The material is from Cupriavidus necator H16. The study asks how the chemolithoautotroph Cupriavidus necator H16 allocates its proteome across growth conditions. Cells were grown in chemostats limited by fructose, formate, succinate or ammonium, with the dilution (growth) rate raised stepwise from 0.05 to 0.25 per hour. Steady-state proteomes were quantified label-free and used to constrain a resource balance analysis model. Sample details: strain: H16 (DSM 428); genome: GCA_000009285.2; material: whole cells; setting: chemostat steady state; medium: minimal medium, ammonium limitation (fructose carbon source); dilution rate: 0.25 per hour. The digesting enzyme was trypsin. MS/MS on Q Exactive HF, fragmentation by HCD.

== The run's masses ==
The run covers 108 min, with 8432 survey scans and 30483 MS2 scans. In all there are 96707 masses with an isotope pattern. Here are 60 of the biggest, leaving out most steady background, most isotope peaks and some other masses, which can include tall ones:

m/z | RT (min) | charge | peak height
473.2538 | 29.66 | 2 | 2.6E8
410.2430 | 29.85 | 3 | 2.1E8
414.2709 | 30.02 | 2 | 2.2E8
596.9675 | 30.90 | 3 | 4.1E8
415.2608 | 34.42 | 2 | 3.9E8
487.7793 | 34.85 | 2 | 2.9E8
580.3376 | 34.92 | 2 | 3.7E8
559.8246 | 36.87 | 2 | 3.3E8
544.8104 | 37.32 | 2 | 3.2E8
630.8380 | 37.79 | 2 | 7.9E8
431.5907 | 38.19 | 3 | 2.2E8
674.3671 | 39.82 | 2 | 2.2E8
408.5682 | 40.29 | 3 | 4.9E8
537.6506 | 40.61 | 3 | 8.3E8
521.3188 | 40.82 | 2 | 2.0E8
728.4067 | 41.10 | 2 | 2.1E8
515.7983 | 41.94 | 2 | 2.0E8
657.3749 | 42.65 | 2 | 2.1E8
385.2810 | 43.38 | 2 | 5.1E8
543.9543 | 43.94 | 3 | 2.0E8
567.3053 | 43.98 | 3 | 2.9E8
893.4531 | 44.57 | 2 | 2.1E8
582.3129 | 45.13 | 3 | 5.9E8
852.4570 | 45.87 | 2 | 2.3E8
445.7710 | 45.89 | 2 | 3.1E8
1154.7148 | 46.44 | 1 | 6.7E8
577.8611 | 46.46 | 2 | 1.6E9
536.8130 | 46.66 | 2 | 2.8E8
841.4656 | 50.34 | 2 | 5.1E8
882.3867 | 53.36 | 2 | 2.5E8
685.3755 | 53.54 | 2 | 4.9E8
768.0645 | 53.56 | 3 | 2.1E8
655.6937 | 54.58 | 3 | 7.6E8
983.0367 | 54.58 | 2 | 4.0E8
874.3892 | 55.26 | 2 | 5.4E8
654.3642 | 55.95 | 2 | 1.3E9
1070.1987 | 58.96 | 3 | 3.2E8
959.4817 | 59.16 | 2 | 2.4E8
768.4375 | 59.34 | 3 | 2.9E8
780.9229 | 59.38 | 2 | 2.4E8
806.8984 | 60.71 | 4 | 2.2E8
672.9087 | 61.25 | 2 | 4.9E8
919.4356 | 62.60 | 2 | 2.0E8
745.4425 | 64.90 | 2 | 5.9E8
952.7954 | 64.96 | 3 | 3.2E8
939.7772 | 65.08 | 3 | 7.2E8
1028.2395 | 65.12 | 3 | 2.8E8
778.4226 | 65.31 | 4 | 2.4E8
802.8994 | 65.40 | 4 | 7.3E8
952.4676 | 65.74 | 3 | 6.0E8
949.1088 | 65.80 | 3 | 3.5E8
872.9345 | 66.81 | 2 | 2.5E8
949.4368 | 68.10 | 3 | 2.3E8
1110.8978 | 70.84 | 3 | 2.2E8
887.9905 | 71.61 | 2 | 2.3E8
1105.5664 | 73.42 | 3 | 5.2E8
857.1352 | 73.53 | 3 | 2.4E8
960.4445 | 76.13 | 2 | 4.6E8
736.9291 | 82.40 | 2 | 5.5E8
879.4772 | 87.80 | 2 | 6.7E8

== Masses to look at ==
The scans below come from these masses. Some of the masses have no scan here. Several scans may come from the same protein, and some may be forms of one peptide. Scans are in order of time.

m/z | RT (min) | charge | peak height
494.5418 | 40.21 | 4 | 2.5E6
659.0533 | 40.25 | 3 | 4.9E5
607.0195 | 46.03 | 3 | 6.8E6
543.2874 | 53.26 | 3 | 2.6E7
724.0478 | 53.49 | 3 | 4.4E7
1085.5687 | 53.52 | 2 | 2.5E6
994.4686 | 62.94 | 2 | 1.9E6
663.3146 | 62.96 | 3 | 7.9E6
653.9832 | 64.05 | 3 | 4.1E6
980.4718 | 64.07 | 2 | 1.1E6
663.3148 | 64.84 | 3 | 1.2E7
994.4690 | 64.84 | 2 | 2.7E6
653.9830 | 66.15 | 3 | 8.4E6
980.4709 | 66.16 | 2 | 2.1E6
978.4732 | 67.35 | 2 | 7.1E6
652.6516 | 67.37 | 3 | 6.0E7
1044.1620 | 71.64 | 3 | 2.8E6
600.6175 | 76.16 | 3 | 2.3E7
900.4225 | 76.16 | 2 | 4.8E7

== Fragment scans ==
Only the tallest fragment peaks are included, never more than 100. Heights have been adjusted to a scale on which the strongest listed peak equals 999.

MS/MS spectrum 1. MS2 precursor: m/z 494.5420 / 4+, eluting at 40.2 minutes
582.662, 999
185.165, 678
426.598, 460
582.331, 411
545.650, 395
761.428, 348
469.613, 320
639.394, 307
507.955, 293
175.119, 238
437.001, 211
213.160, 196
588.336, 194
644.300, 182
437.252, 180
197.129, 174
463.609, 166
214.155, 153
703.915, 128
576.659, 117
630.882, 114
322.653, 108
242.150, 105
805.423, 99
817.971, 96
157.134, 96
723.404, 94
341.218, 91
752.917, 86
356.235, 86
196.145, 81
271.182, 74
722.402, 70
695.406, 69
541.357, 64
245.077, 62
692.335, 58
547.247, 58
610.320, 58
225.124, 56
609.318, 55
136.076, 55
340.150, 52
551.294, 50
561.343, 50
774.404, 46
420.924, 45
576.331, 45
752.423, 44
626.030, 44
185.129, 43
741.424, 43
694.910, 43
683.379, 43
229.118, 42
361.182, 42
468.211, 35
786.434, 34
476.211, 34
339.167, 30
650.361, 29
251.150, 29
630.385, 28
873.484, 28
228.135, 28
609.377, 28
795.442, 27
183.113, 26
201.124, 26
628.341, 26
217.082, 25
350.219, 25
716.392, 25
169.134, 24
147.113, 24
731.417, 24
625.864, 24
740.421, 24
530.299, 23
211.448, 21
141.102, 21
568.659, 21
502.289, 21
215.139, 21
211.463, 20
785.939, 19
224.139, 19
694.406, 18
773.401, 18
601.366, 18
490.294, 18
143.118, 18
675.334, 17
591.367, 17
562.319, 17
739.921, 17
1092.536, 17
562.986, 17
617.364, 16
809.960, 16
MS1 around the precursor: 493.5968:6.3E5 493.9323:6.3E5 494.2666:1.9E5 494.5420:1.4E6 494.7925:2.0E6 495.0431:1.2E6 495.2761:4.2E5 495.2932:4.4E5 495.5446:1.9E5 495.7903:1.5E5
Likeliest peptide: VIQIDEPALREGLPLRR (prob. 0.99)
Marked peaks: 157.134 internal AL-CO | 175.119 y1 | 185.129 internal AL | 185.165 a2 | 201.124 internal ID-CO | 213.160 b2 | 214.155 internal IQ-CO | 217.082 internal DE-CO | 229.118 internal ID | 242.150 internal IQ | 245.077 internal DE | 271.182 y4^2 | 341.218 b3 | 356.235 y6^2 | 426.598 y11^3 | 469.613 y12^3 | 507.955 y13^3 | 541.357 y4 | 545.650 y14^3 | 588.336 y15^3 | 626.030 y16^3 | 630.385 y11-H2O^2 | 630.882 y11-NH3^2 | 639.394 y11^2 | 694.910 y12-H2O^2 | 695.406 y12-NH3^2 | 703.915 y12^2 | 752.423 y13-H2O^2 | 752.917 y13-NH3^2 | 761.428 y13^2 | 817.971 y14^2 | 873.484 y15-NH3^2

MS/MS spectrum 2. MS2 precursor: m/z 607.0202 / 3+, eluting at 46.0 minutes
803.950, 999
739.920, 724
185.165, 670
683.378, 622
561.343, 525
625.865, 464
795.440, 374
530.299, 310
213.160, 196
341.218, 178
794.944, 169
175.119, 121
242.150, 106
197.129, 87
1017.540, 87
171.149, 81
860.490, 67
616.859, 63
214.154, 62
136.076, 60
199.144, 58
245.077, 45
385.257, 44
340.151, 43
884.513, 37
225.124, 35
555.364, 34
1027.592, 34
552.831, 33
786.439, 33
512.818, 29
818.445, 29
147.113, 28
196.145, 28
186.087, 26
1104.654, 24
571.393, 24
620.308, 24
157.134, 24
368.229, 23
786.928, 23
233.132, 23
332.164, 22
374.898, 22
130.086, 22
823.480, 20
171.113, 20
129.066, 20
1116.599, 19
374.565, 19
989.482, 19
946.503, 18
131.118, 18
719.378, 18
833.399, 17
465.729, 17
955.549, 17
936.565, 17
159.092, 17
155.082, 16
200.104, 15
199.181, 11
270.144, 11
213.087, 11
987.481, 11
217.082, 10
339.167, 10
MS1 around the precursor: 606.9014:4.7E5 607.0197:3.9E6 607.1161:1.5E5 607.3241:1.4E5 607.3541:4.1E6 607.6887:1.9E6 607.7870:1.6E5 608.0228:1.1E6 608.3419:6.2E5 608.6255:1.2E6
Relative to scan 1, the neutral mass is about 156.10 Da lighter. Shared peaks include scan 1's b2, b3 and y1. Shifted by that mass, divided by the ion's charge: scan 1's y4 to 385.257 (y3 here), y11^2 to 561.343 (y10^2 here), y12^2 to 625.865 (y11^2 here), y13^2 to 683.378 (y12^2 here), y14^2 to 739.920 (y13^2 here).
Likeliest peptide: VIQIDEPALREGLPLR (prob. 0.99)
Marked peaks: 171.113 internal GL | 175.119 y1 | 185.165 a2 | 213.160 b2 | 214.154 internal IQ-CO | 217.082 internal DE-CO | 242.150 internal IQ | 245.077 internal DE | 341.218 b3 | 368.229 y3-NH3 | 385.257 y3 | 512.818 y9^2 | 552.831 y10-NH3^2 | 555.364 y5 | 561.343 y10^2 | 616.859 y11-H2O^2 | 625.865 y11^2 | 683.378 y12^2 | 739.920 y13^2 | 794.944 y14-H2O^2 | 803.950 y14^2 | 823.480 y7-NH3 | 860.490 y15^2 | 936.565 y8-NH3 | 1104.654 y10-NH3

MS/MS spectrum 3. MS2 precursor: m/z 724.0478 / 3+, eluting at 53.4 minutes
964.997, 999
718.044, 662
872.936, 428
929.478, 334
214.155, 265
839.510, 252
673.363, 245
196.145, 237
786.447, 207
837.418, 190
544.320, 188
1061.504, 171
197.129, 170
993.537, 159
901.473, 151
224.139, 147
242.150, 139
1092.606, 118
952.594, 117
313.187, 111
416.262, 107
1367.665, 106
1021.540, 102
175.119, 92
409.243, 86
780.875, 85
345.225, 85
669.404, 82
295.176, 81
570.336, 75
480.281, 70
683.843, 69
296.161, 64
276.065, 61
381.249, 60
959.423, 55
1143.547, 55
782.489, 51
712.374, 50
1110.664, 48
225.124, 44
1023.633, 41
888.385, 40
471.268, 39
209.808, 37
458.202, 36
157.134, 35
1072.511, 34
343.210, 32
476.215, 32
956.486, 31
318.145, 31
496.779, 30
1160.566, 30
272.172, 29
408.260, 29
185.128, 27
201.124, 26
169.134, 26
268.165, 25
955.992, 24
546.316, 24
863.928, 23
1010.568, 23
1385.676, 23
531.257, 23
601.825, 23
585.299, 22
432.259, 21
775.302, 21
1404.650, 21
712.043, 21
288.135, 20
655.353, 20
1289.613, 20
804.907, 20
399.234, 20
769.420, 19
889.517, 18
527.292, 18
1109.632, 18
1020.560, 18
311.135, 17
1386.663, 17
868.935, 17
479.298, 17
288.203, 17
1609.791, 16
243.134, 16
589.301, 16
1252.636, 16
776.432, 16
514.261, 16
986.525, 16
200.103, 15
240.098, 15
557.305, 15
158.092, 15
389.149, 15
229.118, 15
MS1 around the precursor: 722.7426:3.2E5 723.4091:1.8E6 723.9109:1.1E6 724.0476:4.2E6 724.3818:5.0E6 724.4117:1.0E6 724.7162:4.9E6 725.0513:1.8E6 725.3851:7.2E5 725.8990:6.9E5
Likeliest peptide: QLALAIRDEVC(cam)DLEQAGIR (prob. 0.99)
Marked peaks: 157.134 internal LA-CO | 158.092 y1-NH3 | 175.119 y1 | 185.128 internal LA | 200.103 internal QA | 201.124 internal EV-CO | 214.155 a2 | 224.139 b2-H2O | 225.124 b2-NH3 | 229.118 internal EV | 242.150 b2 | 243.134 internal LE | 276.065 internal C(cam)D | 288.203 y2 | 295.176 b3-H2O | 296.161 b3-NH3 | 313.187 b3 | 345.225 y3 | 389.149 internal EVC(cam) | 399.234 y4-NH3 | 408.260 b4-H2O | 409.243 b4-NH3 | 416.262 y4 | 432.259 b8-H2O^2 | 479.298 b5-H2O | 480.281 b5-NH3 | 496.779 b9-H2O^2 | 514.261 internal IRDE | 527.292 y5-NH3 | 531.257 y9^2 | 544.320 y5 | 546.316 b10-H2O^2 | 655.353 y6-H2O | 673.363 y6 | 683.843 b12-H2O^2 | 718.044 precursor-H2O^3 | 769.420 y7-NH3 | 780.875 y13^2 | 786.447 y7 | 804.907 b14-H2O^2 | 837.418 y14^2 | 863.928 y15-H2O^2 | 868.935 b15-H2O^2 | 872.936 y15^2 | 901.473 y8 | 929.478 y16^2 | 955.992 y17-H2O^2 | 956.486 y17-NH3^2 | 964.997 y17^2 | 993.537 b9-NH3 | 1010.568 b9 | 1021.540 y18^2 | 1061.504 y9 | 1092.606 b10-NH3 | 1109.632 b10 | 1143.547 y10-NH3 | 1160.566 y10 | 1252.636 b11-NH3 | 1289.613 y11 | 1367.665 b12-NH3 | 1404.650 y12 | 1609.791 b14-NH3

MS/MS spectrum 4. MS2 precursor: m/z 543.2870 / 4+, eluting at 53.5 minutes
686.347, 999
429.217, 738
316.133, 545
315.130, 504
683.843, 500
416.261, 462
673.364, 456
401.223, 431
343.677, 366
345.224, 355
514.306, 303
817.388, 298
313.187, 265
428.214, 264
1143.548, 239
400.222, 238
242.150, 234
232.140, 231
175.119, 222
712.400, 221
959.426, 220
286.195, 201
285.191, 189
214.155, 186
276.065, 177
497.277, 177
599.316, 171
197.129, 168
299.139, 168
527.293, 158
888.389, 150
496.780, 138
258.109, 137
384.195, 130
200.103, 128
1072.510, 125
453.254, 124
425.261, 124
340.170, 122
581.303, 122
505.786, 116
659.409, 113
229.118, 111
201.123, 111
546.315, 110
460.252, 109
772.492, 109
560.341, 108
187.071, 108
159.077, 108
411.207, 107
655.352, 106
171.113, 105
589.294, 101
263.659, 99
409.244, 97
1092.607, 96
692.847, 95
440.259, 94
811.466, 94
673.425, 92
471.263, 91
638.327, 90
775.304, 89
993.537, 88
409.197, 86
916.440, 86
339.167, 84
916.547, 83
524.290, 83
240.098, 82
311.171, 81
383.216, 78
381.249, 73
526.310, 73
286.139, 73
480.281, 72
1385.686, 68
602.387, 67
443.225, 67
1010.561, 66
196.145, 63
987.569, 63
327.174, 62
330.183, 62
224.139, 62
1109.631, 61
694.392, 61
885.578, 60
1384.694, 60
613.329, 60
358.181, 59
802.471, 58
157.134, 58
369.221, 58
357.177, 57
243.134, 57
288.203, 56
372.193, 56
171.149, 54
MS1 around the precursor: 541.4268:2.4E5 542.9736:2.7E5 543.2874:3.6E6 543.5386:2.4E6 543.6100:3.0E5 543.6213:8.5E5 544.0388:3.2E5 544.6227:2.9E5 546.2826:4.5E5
The same neutral mass as scan 3, in a different charge state and at about the same time. The peaks in common include scan 3's b3, b9, b10, y1, y2, y3, y4 and y6.
Likeliest peptide: QLALAIRDEVC(cam)DLEQAGIR (prob. 0.99)
Marked peaks: 175.119 y1 | 214.155 a2 | 224.139 b2-H2O | 242.150 b2 | 285.191 a3 | 288.203 y2 | 313.187 b3 | 345.224 y3 | 409.244 b4-NH3 | 416.261 y4 | 480.281 b5-NH3 | 496.780 b9-H2O^2 | 497.277 b9-NH3^2 | 505.786 b9^2 | 527.293 y5-NH3 | 546.315 b10-H2O^2 | 655.352 y6-H2O | 673.364 y6 | 683.843 b12-H2O^2 | 692.847 b12^2 | 993.537 b9-NH3 | 1010.561 b9 | 1092.607 b10-NH3 | 1109.631 b10 | 1143.548 y10-NH3 | 1384.694 b12 | 1385.686 b12 13C
Probable co-eluting peptide: TGAAAAVGLVMPELDGR, charge 3, m/z 543.29; its peaks: 159.077 b2 | 232.140 y2 | 443.225 b6 | 460.252 y4 | 589.294 y5 | 599.316 b8 | 686.347 y6 | 712.400 b9 | 811.466 b10 | 817.388 y7

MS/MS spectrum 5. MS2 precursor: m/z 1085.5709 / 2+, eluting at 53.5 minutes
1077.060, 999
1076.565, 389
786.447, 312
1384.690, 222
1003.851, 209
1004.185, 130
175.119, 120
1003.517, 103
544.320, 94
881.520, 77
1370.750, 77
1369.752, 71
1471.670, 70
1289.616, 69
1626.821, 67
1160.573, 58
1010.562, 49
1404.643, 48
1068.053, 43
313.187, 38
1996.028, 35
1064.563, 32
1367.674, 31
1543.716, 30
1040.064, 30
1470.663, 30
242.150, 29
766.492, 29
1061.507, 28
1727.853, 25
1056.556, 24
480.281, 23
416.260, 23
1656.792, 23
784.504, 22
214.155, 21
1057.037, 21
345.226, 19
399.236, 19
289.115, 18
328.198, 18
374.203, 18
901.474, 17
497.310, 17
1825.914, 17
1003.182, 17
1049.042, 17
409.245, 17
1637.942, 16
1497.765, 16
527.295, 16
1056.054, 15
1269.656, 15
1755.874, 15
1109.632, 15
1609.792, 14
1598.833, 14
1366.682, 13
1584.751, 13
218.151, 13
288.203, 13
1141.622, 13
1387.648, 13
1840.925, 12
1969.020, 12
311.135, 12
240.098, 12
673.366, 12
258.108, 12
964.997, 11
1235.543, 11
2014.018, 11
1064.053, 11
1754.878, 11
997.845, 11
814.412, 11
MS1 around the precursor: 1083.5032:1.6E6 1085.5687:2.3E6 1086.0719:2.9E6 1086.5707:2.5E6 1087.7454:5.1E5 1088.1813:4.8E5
The same neutral mass as scan 3, in a different charge state and at about the same time. The peaks in common include scan 3's y6, y7, y8, y9, y10, y11, y12 and y17^2.
Likeliest peptide: QLALAIRDEVC(cam)DLEQAGIR (prob. 0.99)
Marked peaks: 175.119 y1 | 214.155 a2 | 240.098 internal EQ-H2O | 242.150 b2 | 258.108 internal EQ | 288.203 y2 | 313.187 b3 | 328.198 y3-NH3 | 345.226 y3 | 399.236 y4-NH3 | 409.245 b4-NH3 | 416.260 y4 | 480.281 b5-NH3 | 497.310 b5 | 527.295 y5-NH3 | 544.320 y5 | 673.366 y6 | 766.492 b7 | 786.447 y7 | 881.520 b8 | 901.474 y8 | 964.997 y17^2 | 1010.562 b9 | 1061.507 y9 | 1076.565 precursor-H2O^2 | 1077.060 precursor-NH3^2 | 1109.632 b10 | 1160.573 y10 | 1269.656 b11 | 1289.616 y11 | 1366.682 b12-H2O | 1367.674 b12-NH3 | 1384.690 b12 | 1404.643 y12 | 1497.765 b13 | 1543.716 y13-NH3 | 1609.792 b14-NH3 | 1626.821 b14 | 1656.792 y14-NH3 | 1727.853 y15-NH3 | 1754.878 b15 | 1755.874 b15 13C | 1825.914 b16 | 1840.925 y16-NH3 | 1996.028 b18

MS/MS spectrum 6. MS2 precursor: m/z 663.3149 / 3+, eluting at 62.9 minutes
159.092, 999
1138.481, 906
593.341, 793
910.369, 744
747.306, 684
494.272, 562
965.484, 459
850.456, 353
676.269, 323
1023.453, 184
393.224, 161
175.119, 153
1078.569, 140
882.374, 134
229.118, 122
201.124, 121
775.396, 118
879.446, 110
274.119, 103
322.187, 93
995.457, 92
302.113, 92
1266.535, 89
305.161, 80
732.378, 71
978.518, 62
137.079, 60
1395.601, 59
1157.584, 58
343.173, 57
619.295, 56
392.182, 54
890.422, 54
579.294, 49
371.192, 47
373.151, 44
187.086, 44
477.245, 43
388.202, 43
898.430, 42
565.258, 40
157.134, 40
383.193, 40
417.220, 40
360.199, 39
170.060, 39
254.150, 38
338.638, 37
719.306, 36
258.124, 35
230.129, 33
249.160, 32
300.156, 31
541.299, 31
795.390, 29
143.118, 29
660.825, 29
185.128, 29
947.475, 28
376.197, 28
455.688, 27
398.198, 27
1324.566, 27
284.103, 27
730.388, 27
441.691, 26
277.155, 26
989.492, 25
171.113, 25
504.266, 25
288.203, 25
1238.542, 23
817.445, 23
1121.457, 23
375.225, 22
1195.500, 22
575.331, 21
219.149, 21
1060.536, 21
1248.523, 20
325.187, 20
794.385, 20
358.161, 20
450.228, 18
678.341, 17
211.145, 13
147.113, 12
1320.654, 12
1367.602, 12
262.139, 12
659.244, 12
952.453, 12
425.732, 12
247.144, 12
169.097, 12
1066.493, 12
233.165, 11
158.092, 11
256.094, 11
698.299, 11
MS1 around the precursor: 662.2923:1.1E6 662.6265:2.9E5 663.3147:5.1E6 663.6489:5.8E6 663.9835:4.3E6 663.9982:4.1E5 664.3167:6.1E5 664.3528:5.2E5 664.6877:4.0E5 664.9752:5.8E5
Likeliest peptide: RADW(diox)DAYLDWAVTAFR (prob. 0.85)
Marked peaks: 143.118 internal AV-CO | 158.092 y1-NH3 | 159.092 imm W | 171.113 internal AV | 175.119 y1 | 201.124 internal VT | 229.118 internal LD | 230.129 internal WA-CO | 249.160 internal YL-CO | 258.124 internal WA | 274.119 internal DW-CO | 277.155 internal YL | 302.113 internal DW | 305.161 y2-NH3 | 322.187 y2 | 338.638 b5^2 | 343.173 b3 | 373.151 internal DWA | 376.197 y3-NH3 | 392.182 internal YLD | 393.224 y3 | 417.220 y7-NH3^2 | 425.732 y7^2 | 455.688 b7^2 | 477.245 y4-NH3 | 494.272 y4 | 575.331 y5-H2O | 593.341 y5 | 659.244 b5-NH3 | 676.269 b5 | 698.299 b11^2 | 719.306 a6 | 747.306 b6 | 850.456 y7 | 882.374 a7 | 910.369 b7 | 947.475 y8-H2O | 965.484 y8 | 995.457 a8 | 1023.453 b8 | 1078.569 y9 | 1121.457 b9-NH3 | 1138.481 b9 | 1324.566 b10 | 1367.602 a11 | 1395.601 b11

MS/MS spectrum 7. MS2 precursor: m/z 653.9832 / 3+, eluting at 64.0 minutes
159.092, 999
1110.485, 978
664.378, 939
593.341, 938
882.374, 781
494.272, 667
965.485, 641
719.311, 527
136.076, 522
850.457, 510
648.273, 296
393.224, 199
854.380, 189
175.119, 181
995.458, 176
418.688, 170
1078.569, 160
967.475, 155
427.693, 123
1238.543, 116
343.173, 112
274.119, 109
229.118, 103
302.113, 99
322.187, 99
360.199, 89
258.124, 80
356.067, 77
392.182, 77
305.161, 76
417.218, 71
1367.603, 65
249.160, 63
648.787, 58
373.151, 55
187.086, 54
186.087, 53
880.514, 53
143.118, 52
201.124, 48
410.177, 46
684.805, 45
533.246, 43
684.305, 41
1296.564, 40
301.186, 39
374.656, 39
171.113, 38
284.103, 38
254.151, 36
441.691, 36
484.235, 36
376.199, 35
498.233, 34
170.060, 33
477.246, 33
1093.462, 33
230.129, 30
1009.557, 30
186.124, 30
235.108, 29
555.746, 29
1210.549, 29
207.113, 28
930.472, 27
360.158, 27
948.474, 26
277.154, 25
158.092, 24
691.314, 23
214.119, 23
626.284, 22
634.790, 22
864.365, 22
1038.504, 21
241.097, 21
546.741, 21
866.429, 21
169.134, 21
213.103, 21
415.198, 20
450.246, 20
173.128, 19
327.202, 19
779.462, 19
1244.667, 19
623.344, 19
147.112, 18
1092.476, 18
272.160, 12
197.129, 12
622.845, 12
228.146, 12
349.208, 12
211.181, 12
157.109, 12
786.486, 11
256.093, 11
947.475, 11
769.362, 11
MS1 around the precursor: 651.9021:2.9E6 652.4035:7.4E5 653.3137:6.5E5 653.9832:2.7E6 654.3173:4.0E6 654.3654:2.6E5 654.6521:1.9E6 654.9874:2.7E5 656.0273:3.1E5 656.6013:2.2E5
Relative to scan 6, this peptide measures about 28.00 Da lighter. Recurring here: scan 6's y1, y2, y3, y4, y5, y7, y8 and y9. Shifted by that mass, divided by the ion's charge: that scan's b5 to 648.273, b6 to 719.311, b7 to 882.374, b7^2 to 441.691, b8 to 995.458.
Likeliest peptide: RADW(kyn)DAYLDWAVTAFR (prob. 0.90)
Marked peaks: 136.076 imm Y | 143.118 internal AV-CO | 157.109 y1-H2O | 158.092 y1-NH3 | 159.092 imm W | 171.113 internal AV | 173.128 internal VT-CO | 175.119 y1 | 201.124 internal VT | 207.113 internal AY-CO | 228.146 b2 | 229.118 internal LD | 235.108 internal AY | 249.160 internal YL-CO | 254.151 internal AVT-H2O | 258.124 b4-H2O^2 | 272.160 internal AVT | 274.119 internal DW-CO | 277.154 internal YL | 302.113 internal DW | 305.161 y2-NH3 | 322.187 y2 | 343.173 b3 | 360.158 b6^2 | 373.151 internal DWA | 376.199 y3-NH3 | 392.182 internal YLD | 393.224 y3 | 415.198 internal LDW | 417.218 y7-NH3^2 | 441.691 b7^2 | 477.246 y4-NH3 | 494.272 y4 | 498.233 b8^2 | 533.246 b4 | 546.741 b9-H2O^2 | 555.746 b9^2 | 593.341 y5 | 648.273 b5 | 648.787 b10^2 | 664.378 y6 | 684.305 b11^2 | 684.805 b11^2 13C | 691.314 a6 | 719.311 b6 | 850.457 y7 | 854.380 a7 | 864.365 b7-H2O | 882.374 b7 | 947.475 y8-H2O | 965.485 y8 | 995.458 b8 | 1078.569 y9 | 1092.476 b9-H2O | 1093.462 b9-NH3 | 1110.485 b9 | 1296.564 b10 | 1367.603 b11

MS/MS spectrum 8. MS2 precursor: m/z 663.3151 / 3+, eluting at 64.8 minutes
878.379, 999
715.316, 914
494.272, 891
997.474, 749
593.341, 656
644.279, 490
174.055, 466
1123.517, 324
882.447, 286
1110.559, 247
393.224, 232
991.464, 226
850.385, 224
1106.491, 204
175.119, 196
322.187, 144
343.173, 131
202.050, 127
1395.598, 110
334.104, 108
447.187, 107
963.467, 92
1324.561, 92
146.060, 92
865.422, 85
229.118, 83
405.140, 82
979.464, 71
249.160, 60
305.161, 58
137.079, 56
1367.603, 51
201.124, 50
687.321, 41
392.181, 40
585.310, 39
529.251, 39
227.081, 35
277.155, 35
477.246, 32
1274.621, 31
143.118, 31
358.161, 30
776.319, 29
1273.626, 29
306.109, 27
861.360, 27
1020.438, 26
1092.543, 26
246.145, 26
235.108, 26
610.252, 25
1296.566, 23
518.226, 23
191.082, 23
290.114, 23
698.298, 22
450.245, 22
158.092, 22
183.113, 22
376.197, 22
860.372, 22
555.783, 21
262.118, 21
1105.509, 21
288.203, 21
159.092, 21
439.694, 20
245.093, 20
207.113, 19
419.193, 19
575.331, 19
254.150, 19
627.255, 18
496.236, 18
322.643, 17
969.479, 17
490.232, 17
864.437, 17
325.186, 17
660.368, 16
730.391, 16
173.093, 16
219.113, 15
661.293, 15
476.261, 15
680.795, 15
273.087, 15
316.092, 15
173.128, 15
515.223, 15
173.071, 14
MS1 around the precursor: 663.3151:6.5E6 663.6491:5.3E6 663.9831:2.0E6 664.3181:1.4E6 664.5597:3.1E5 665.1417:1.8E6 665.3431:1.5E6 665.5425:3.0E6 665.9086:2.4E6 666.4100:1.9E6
Same precursor as scan 6, but 2 min later. A modification may sit on another residue here, which would move the fragments between the two sites. The peaks in common include that scan's b10, b11, b11^2, y1, y2, y3, y4 and y5.
Likeliest peptide: RADWDAYLDW(diox)AVTAFR (prob. 0.90)
Marked peaks: 158.092 y1-NH3 | 159.092 imm W | 173.093 internal TA | 173.128 internal VT-CO | 175.119 y1 | 183.113 internal VT-H2O | 201.124 internal VT | 207.113 internal AY-CO | 219.113 internal AF | 229.118 internal LD | 235.108 internal AY | 249.160 internal YL-CO | 262.118 internal W(diox)A-CO | 277.155 internal YL | 290.114 internal W(diox)A | 305.161 y2-NH3 | 306.109 internal DW(diox)-CO | 322.187 y2 | 322.643 b5^2 | 334.104 internal DW(diox) | 343.173 b3 | 358.161 b6^2 | 376.197 y3-NH3 | 392.181 internal YLD | 393.224 y3 | 405.140 internal DW(diox)A | 439.694 b7^2 | 447.187 internal LDW(diox) | 476.261 y4-H2O | 477.246 y4-NH3 | 490.232 y8-H2O^2 | 494.272 y4 | 496.236 b8^2 | 518.226 internal LDW(diox)A | 529.251 b4 | 555.783 y9^2 | 575.331 y5-H2O | 593.341 y5 | 610.252 internal YLDW(diox) | 627.255 b5-NH3 | 644.279 b5 | 687.321 a6 | 698.298 b11^2 | 715.316 b6 | 850.385 a7 | 860.372 b7-H2O | 861.360 b7-NH3 | 864.437 y7-H2O | 865.422 y7-NH3 | 878.379 b7 | 882.447 y7 | 963.467 a8 | 979.464 y8-H2O | 991.464 b8 | 997.474 y8 | 1092.543 y9-H2O | 1106.491 b9 | 1110.559 y9 | 1273.626 y10 | 1274.621 y10 13C | 1296.566 a10 | 1324.561 b10 | 1367.603 a11 | 1395.598 b11

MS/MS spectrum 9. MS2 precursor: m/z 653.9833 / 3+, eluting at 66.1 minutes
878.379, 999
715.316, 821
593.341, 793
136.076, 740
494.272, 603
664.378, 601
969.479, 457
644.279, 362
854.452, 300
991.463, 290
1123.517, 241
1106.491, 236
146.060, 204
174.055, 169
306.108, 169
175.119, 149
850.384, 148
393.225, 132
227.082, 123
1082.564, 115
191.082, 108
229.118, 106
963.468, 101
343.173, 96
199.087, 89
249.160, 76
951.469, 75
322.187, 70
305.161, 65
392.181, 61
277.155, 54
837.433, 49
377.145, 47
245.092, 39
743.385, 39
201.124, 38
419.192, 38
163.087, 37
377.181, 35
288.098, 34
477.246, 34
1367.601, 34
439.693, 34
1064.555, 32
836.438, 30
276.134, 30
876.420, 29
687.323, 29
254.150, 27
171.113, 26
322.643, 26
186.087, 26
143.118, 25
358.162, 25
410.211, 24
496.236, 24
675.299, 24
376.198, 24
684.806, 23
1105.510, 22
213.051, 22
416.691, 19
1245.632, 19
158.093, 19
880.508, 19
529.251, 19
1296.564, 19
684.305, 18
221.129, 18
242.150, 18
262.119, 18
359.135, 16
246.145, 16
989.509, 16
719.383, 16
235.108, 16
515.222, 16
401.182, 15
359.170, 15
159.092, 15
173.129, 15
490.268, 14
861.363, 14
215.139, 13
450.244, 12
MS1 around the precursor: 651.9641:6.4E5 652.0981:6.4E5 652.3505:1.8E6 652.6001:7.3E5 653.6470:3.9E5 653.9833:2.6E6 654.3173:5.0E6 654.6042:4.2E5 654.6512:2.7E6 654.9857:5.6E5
The same precursor as scan 7, but 2 min later. A modification may sit on another residue here, which would move the fragments between the two sites. The peaks in common include scan 7's b11, b11^2, y1, y2, y3, y4, y5 and y6.
Likeliest peptide: RADWDAYLDW(kyn)AVTAFR (prob. 0.90)
Marked peaks: 136.076 imm Y | 143.118 internal AV-CO | 158.093 y1-NH3 | 159.092 imm W | 163.087 b3-H2O^2 | 171.113 internal AV | 173.129 internal VT-CO | 175.119 y1 | 201.124 internal VT | 229.118 internal LD | 235.108 internal AY | 249.160 internal YL-CO | 262.119 internal W(kyn)A | 277.155 internal YL | 305.161 y2-NH3 | 306.108 internal DW(kyn) | 322.187 y2 | 322.643 b5^2 | 343.173 b3 | 358.162 b6^2 | 376.198 y3-NH3 | 377.145 internal DW(kyn)A | 392.181 internal YLD | 393.225 y3 | 419.192 internal LDW(kyn) | 439.693 b7^2 | 477.246 y4-NH3 | 494.272 y4 | 496.236 b8^2 | 529.251 b4 | 593.341 y5 | 644.279 b5 | 664.378 y6 | 675.299 b11-H2O^2 | 684.305 b11^2 | 684.806 b11^2 13C | 687.323 a6 | 715.316 b6 | 836.438 y7-H2O | 837.433 y7-NH3 | 850.384 a7 | 854.452 y7 | 878.379 b7 | 951.469 y8-H2O | 963.468 a8 | 969.479 y8 | 991.463 b8 | 1064.555 y9-H2O | 1082.564 y9 | 1106.491 b9 | 1245.632 y10 | 1296.564 b10 | 1367.601 b11

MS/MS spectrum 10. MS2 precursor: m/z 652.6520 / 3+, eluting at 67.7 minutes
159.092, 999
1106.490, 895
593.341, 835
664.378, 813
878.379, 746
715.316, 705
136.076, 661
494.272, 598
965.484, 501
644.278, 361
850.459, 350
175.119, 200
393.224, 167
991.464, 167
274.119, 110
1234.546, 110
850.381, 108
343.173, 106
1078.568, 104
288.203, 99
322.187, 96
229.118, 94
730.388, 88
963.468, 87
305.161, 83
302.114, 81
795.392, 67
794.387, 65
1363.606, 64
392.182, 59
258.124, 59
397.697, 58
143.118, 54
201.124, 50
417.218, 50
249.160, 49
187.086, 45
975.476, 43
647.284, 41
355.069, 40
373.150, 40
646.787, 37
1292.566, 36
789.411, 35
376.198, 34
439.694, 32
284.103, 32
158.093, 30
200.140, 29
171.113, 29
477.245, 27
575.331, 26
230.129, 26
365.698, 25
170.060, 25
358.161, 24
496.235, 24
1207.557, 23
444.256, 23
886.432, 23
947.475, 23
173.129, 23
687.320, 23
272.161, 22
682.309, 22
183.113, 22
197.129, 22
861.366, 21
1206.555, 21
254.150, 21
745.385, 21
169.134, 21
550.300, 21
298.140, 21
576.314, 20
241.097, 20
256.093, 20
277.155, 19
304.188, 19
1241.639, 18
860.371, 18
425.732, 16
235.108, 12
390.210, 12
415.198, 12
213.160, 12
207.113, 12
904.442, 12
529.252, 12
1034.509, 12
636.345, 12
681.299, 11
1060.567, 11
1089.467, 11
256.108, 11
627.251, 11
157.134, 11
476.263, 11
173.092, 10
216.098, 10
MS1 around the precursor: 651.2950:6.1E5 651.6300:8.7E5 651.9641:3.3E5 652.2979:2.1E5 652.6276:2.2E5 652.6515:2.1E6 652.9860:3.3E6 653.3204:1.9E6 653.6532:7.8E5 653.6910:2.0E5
Compared with scan 7, this peptide measures about 3.99 Da lighter. The peaks in common include that scan's y2, y3, y4, y5, y6, y7, y8 and y9. Shifted by that mass, divided by the ion's charge: scan 7's b4 to 529.252, b5 to 644.278, b6 to 715.316, b6^2 to 358.161, b7 to 878.379.
Likeliest peptide: RADWDAYLDWAVTAFR (prob. 0.99)
Marked peaks: 136.076 imm Y | 143.118 internal AV-CO | 158.093 y1-NH3 | 159.092 imm W | 171.113 internal AV | 173.092 internal TA | 173.129 internal VT-CO | 175.119 y1 | 183.113 internal VT-H2O | 201.124 internal VT | 207.113 internal AY-CO | 229.118 internal LD | 230.129 internal WA-CO | 235.108 internal AY | 249.160 internal YL-CO | 254.150 internal AVT-H2O | 258.124 internal WA | 272.161 internal AVT | 274.119 internal DW-CO | 277.155 internal YL | 302.114 internal DW | 305.161 y2-NH3 | 322.187 y2 | 343.173 b3 | 358.161 b6^2 | 373.150 internal ADW | 376.198 y3-NH3 | 392.182 internal YLD | 393.224 y3 | 415.198 internal LDW | 417.218 y7-NH3^2 | 425.732 y7^2 | 439.694 b7^2 | 476.263 y4-H2O | 477.245 y4-NH3 | 494.272 y4 | 496.235 b8^2 | 529.252 b4 | 575.331 y5-H2O | 576.314 y5-NH3 | 593.341 y5 | 627.251 b5-NH3 | 644.278 b5 | 646.787 b10^2 | 647.284 b10^2 13C | 664.378 y6 | 682.309 b11^2 | 687.320 a6 | 715.316 b6 | 850.381 a7 | 850.459 y7 | 860.371 b7-H2O | 878.379 b7 | 947.475 y8-H2O | 963.468 a8 | 965.484 y8 | 991.464 b8 | 1060.567 y9-H2O | 1078.568 y9 | 1089.467 b9-NH3 | 1106.490 b9 | 1241.639 y10 | 1292.566 b10 | 1363.606 b11

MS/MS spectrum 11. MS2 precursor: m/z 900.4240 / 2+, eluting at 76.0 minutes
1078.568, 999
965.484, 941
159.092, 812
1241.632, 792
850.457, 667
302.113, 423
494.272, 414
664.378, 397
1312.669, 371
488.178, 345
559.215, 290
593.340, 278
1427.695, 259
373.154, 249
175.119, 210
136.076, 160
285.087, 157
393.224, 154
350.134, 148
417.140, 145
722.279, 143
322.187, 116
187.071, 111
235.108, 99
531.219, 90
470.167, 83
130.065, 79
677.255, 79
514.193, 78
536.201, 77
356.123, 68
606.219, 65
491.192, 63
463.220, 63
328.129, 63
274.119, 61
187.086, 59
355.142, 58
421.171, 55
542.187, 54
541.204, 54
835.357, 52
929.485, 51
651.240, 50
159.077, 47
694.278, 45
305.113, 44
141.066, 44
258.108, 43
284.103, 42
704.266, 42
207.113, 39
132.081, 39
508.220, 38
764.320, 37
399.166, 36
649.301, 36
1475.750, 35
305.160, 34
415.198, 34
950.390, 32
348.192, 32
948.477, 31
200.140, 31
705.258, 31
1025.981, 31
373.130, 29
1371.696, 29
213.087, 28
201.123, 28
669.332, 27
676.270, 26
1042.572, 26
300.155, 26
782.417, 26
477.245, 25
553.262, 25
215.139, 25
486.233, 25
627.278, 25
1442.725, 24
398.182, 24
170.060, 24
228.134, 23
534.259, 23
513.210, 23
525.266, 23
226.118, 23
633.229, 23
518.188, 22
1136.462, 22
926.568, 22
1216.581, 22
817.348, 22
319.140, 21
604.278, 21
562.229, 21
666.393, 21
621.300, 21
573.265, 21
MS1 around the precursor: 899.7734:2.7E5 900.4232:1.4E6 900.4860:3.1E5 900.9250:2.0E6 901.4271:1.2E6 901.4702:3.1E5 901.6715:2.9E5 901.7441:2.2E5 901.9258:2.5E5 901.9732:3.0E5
Against scan 10, this peptide measures about 156.10 Da lighter. Recurring here: that scan's y3, y4, y5, y6, y7, y8, y9 and y10. Moved by the same mass: scan 10's b3 to 187.071 (b2 here), b4 to 373.154 (b3 here), b5 to 488.178 (b4 here), b6 to 559.215 (b5 here), b7 to 722.279 (b6 here).
Likeliest peptide: ADWDAYLDWAVTAFR (prob. 0.99)
Marked peaks: 136.076 imm Y | 159.077 a2 | 159.092 imm W | 175.119 y1 | 187.071 b2 | 201.123 internal VT | 207.113 internal AY-CO | 235.108 internal AY | 274.119 internal DW-CO | 302.113 internal DW | 305.160 y2-NH3 | 322.187 y2 | 348.192 internal AYL | 350.134 internal DAY | 355.142 b3-H2O | 373.154 b3 | 393.224 y3 | 415.198 internal LDW | 417.140 internal DWD | 463.220 internal DAYL | 470.167 b4-H2O | 477.245 y4-NH3 | 486.233 internal LDWA | 488.178 b4 | 494.272 y4 | 531.219 a5 | 541.204 b5-H2O | 559.215 b5 | 593.340 y5 | 664.378 y6 | 694.278 a6 | 704.266 b6-H2O | 722.279 b6 | 817.348 b7-H2O | 835.357 b7 | 850.457 y7 | 950.390 b8 | 965.484 y8 | 1078.568 y9 | 1136.462 b9 | 1241.632 y10 | 1312.669 y11 | 1427.695 y12

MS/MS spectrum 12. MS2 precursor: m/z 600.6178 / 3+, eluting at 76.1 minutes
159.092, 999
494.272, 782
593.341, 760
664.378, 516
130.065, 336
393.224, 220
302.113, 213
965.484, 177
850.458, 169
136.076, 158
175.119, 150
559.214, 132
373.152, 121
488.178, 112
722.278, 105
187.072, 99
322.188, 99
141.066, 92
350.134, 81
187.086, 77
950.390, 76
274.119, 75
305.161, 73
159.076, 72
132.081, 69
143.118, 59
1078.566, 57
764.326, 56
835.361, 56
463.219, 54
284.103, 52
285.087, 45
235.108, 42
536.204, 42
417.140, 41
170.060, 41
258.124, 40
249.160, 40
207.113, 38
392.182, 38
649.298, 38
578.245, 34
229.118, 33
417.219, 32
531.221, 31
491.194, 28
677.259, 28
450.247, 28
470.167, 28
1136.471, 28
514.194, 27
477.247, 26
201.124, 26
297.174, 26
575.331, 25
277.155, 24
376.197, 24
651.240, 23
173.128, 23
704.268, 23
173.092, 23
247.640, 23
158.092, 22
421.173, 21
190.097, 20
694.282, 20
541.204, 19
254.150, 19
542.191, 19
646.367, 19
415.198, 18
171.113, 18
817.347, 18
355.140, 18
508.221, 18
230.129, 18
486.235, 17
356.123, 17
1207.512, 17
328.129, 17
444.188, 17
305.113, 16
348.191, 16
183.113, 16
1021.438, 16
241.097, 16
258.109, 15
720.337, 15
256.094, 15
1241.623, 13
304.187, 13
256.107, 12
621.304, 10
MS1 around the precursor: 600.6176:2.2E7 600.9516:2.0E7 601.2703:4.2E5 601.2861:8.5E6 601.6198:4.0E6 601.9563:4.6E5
Same neutral mass as scan 11, in a different charge state and at about the same time. The peaks in common include that scan's y3, y4, y5, y6, y7, y8, y9 and y10.
Likeliest peptide: ADWDAYLDWAVTAFR (prob. 0.99)
Marked peaks: 136.076 imm Y | 143.118 internal AV-CO | 158.092 y1-NH3 | 159.076 a2 | 159.092 imm W | 171.113 internal AV | 173.092 internal TA | 173.128 internal VT-CO | 175.119 y1 | 183.113 internal VT-H2O | 187.072 b2 | 201.124 internal VT | 207.113 internal AY-CO | 229.118 internal LD | 230.129 internal WA-CO | 235.108 internal AY | 247.640 y4^2 | 249.160 internal YL-CO | 258.124 internal WA | 274.119 internal DW-CO | 277.155 internal YL | 297.174 y5^2 | 302.113 internal DW | 305.161 y2-NH3 | 322.188 y2 | 348.191 internal AYL | 350.134 internal DAY | 355.140 b3-H2O | 373.152 b3 | 376.197 y3-NH3 | 392.182 internal YLD | 393.224 y3 | 415.198 internal LDW | 417.140 internal DWD | 417.219 y7-NH3^2 | 463.219 internal DAYL | 470.167 b4-H2O | 477.247 y4-NH3 | 486.235 internal LDWA | 488.178 b4 | 494.272 y4 | 531.221 a5 | 541.204 b5-H2O | 559.214 b5 | 575.331 y5-H2O | 593.341 y5 | 646.367 y6-H2O | 664.378 y6 | 694.282 a6 | 704.268 b6-H2O | 722.278 b6 | 817.347 b7-H2O | 835.361 b7 | 850.458 y7 | 950.390 b8 | 965.484 y8 | 1078.566 y9 | 1136.471 b9 | 1207.512 b10 | 1241.623 y10

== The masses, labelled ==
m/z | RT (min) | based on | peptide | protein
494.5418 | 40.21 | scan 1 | VIQIDEPALREGLPLRR | metE
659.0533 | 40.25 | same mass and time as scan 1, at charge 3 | VIQIDEPALREGLPLRR | metE
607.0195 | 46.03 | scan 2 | VIQIDEPALREGLPLR | metE
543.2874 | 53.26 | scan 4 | QLALAIRDEVC(cam)DLEQAGIR | metE
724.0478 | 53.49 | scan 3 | QLALAIRDEVC(cam)DLEQAGIR | metE
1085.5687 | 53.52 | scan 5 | QLALAIRDEVC(cam)DLEQAGIR | metE
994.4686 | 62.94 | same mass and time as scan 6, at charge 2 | RADW(diox)DAYLDWAVTAFR | metE
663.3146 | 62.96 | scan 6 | RADW(diox)DAYLDWAVTAFR | metE
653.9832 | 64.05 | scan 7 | RADW(kyn)DAYLDWAVTAFR | metE
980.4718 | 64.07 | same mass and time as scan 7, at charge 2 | RADW(kyn)DAYLDWAVTAFR | metE
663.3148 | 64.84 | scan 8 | RADWDAYLDW(diox)AVTAFR | metE
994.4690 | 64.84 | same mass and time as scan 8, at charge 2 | RADWDAYLDW(diox)AVTAFR | metE
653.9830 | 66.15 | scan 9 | RADWDAYLDW(kyn)AVTAFR | metE
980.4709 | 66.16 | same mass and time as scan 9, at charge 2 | RADWDAYLDW(kyn)AVTAFR | metE
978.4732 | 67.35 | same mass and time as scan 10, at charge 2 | RADWDAYLDWAVTAFR | metE
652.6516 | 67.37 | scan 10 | RADWDAYLDWAVTAFR | metE
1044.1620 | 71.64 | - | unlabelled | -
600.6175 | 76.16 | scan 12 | ADWDAYLDWAVTAFR | metE
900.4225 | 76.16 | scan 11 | ADWDAYLDWAVTAFR | metE

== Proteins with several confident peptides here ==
- Scans 1, 2, 3, 4, 5, 6, 7, 8, 9, 10, 11 and 12: 5 peptides of 5-methyltetrahydropteroyltriglutamate--homocysteine methyltransferase (metE, Q0K0V6). These scans cover residues 577-627 of its 792 residues.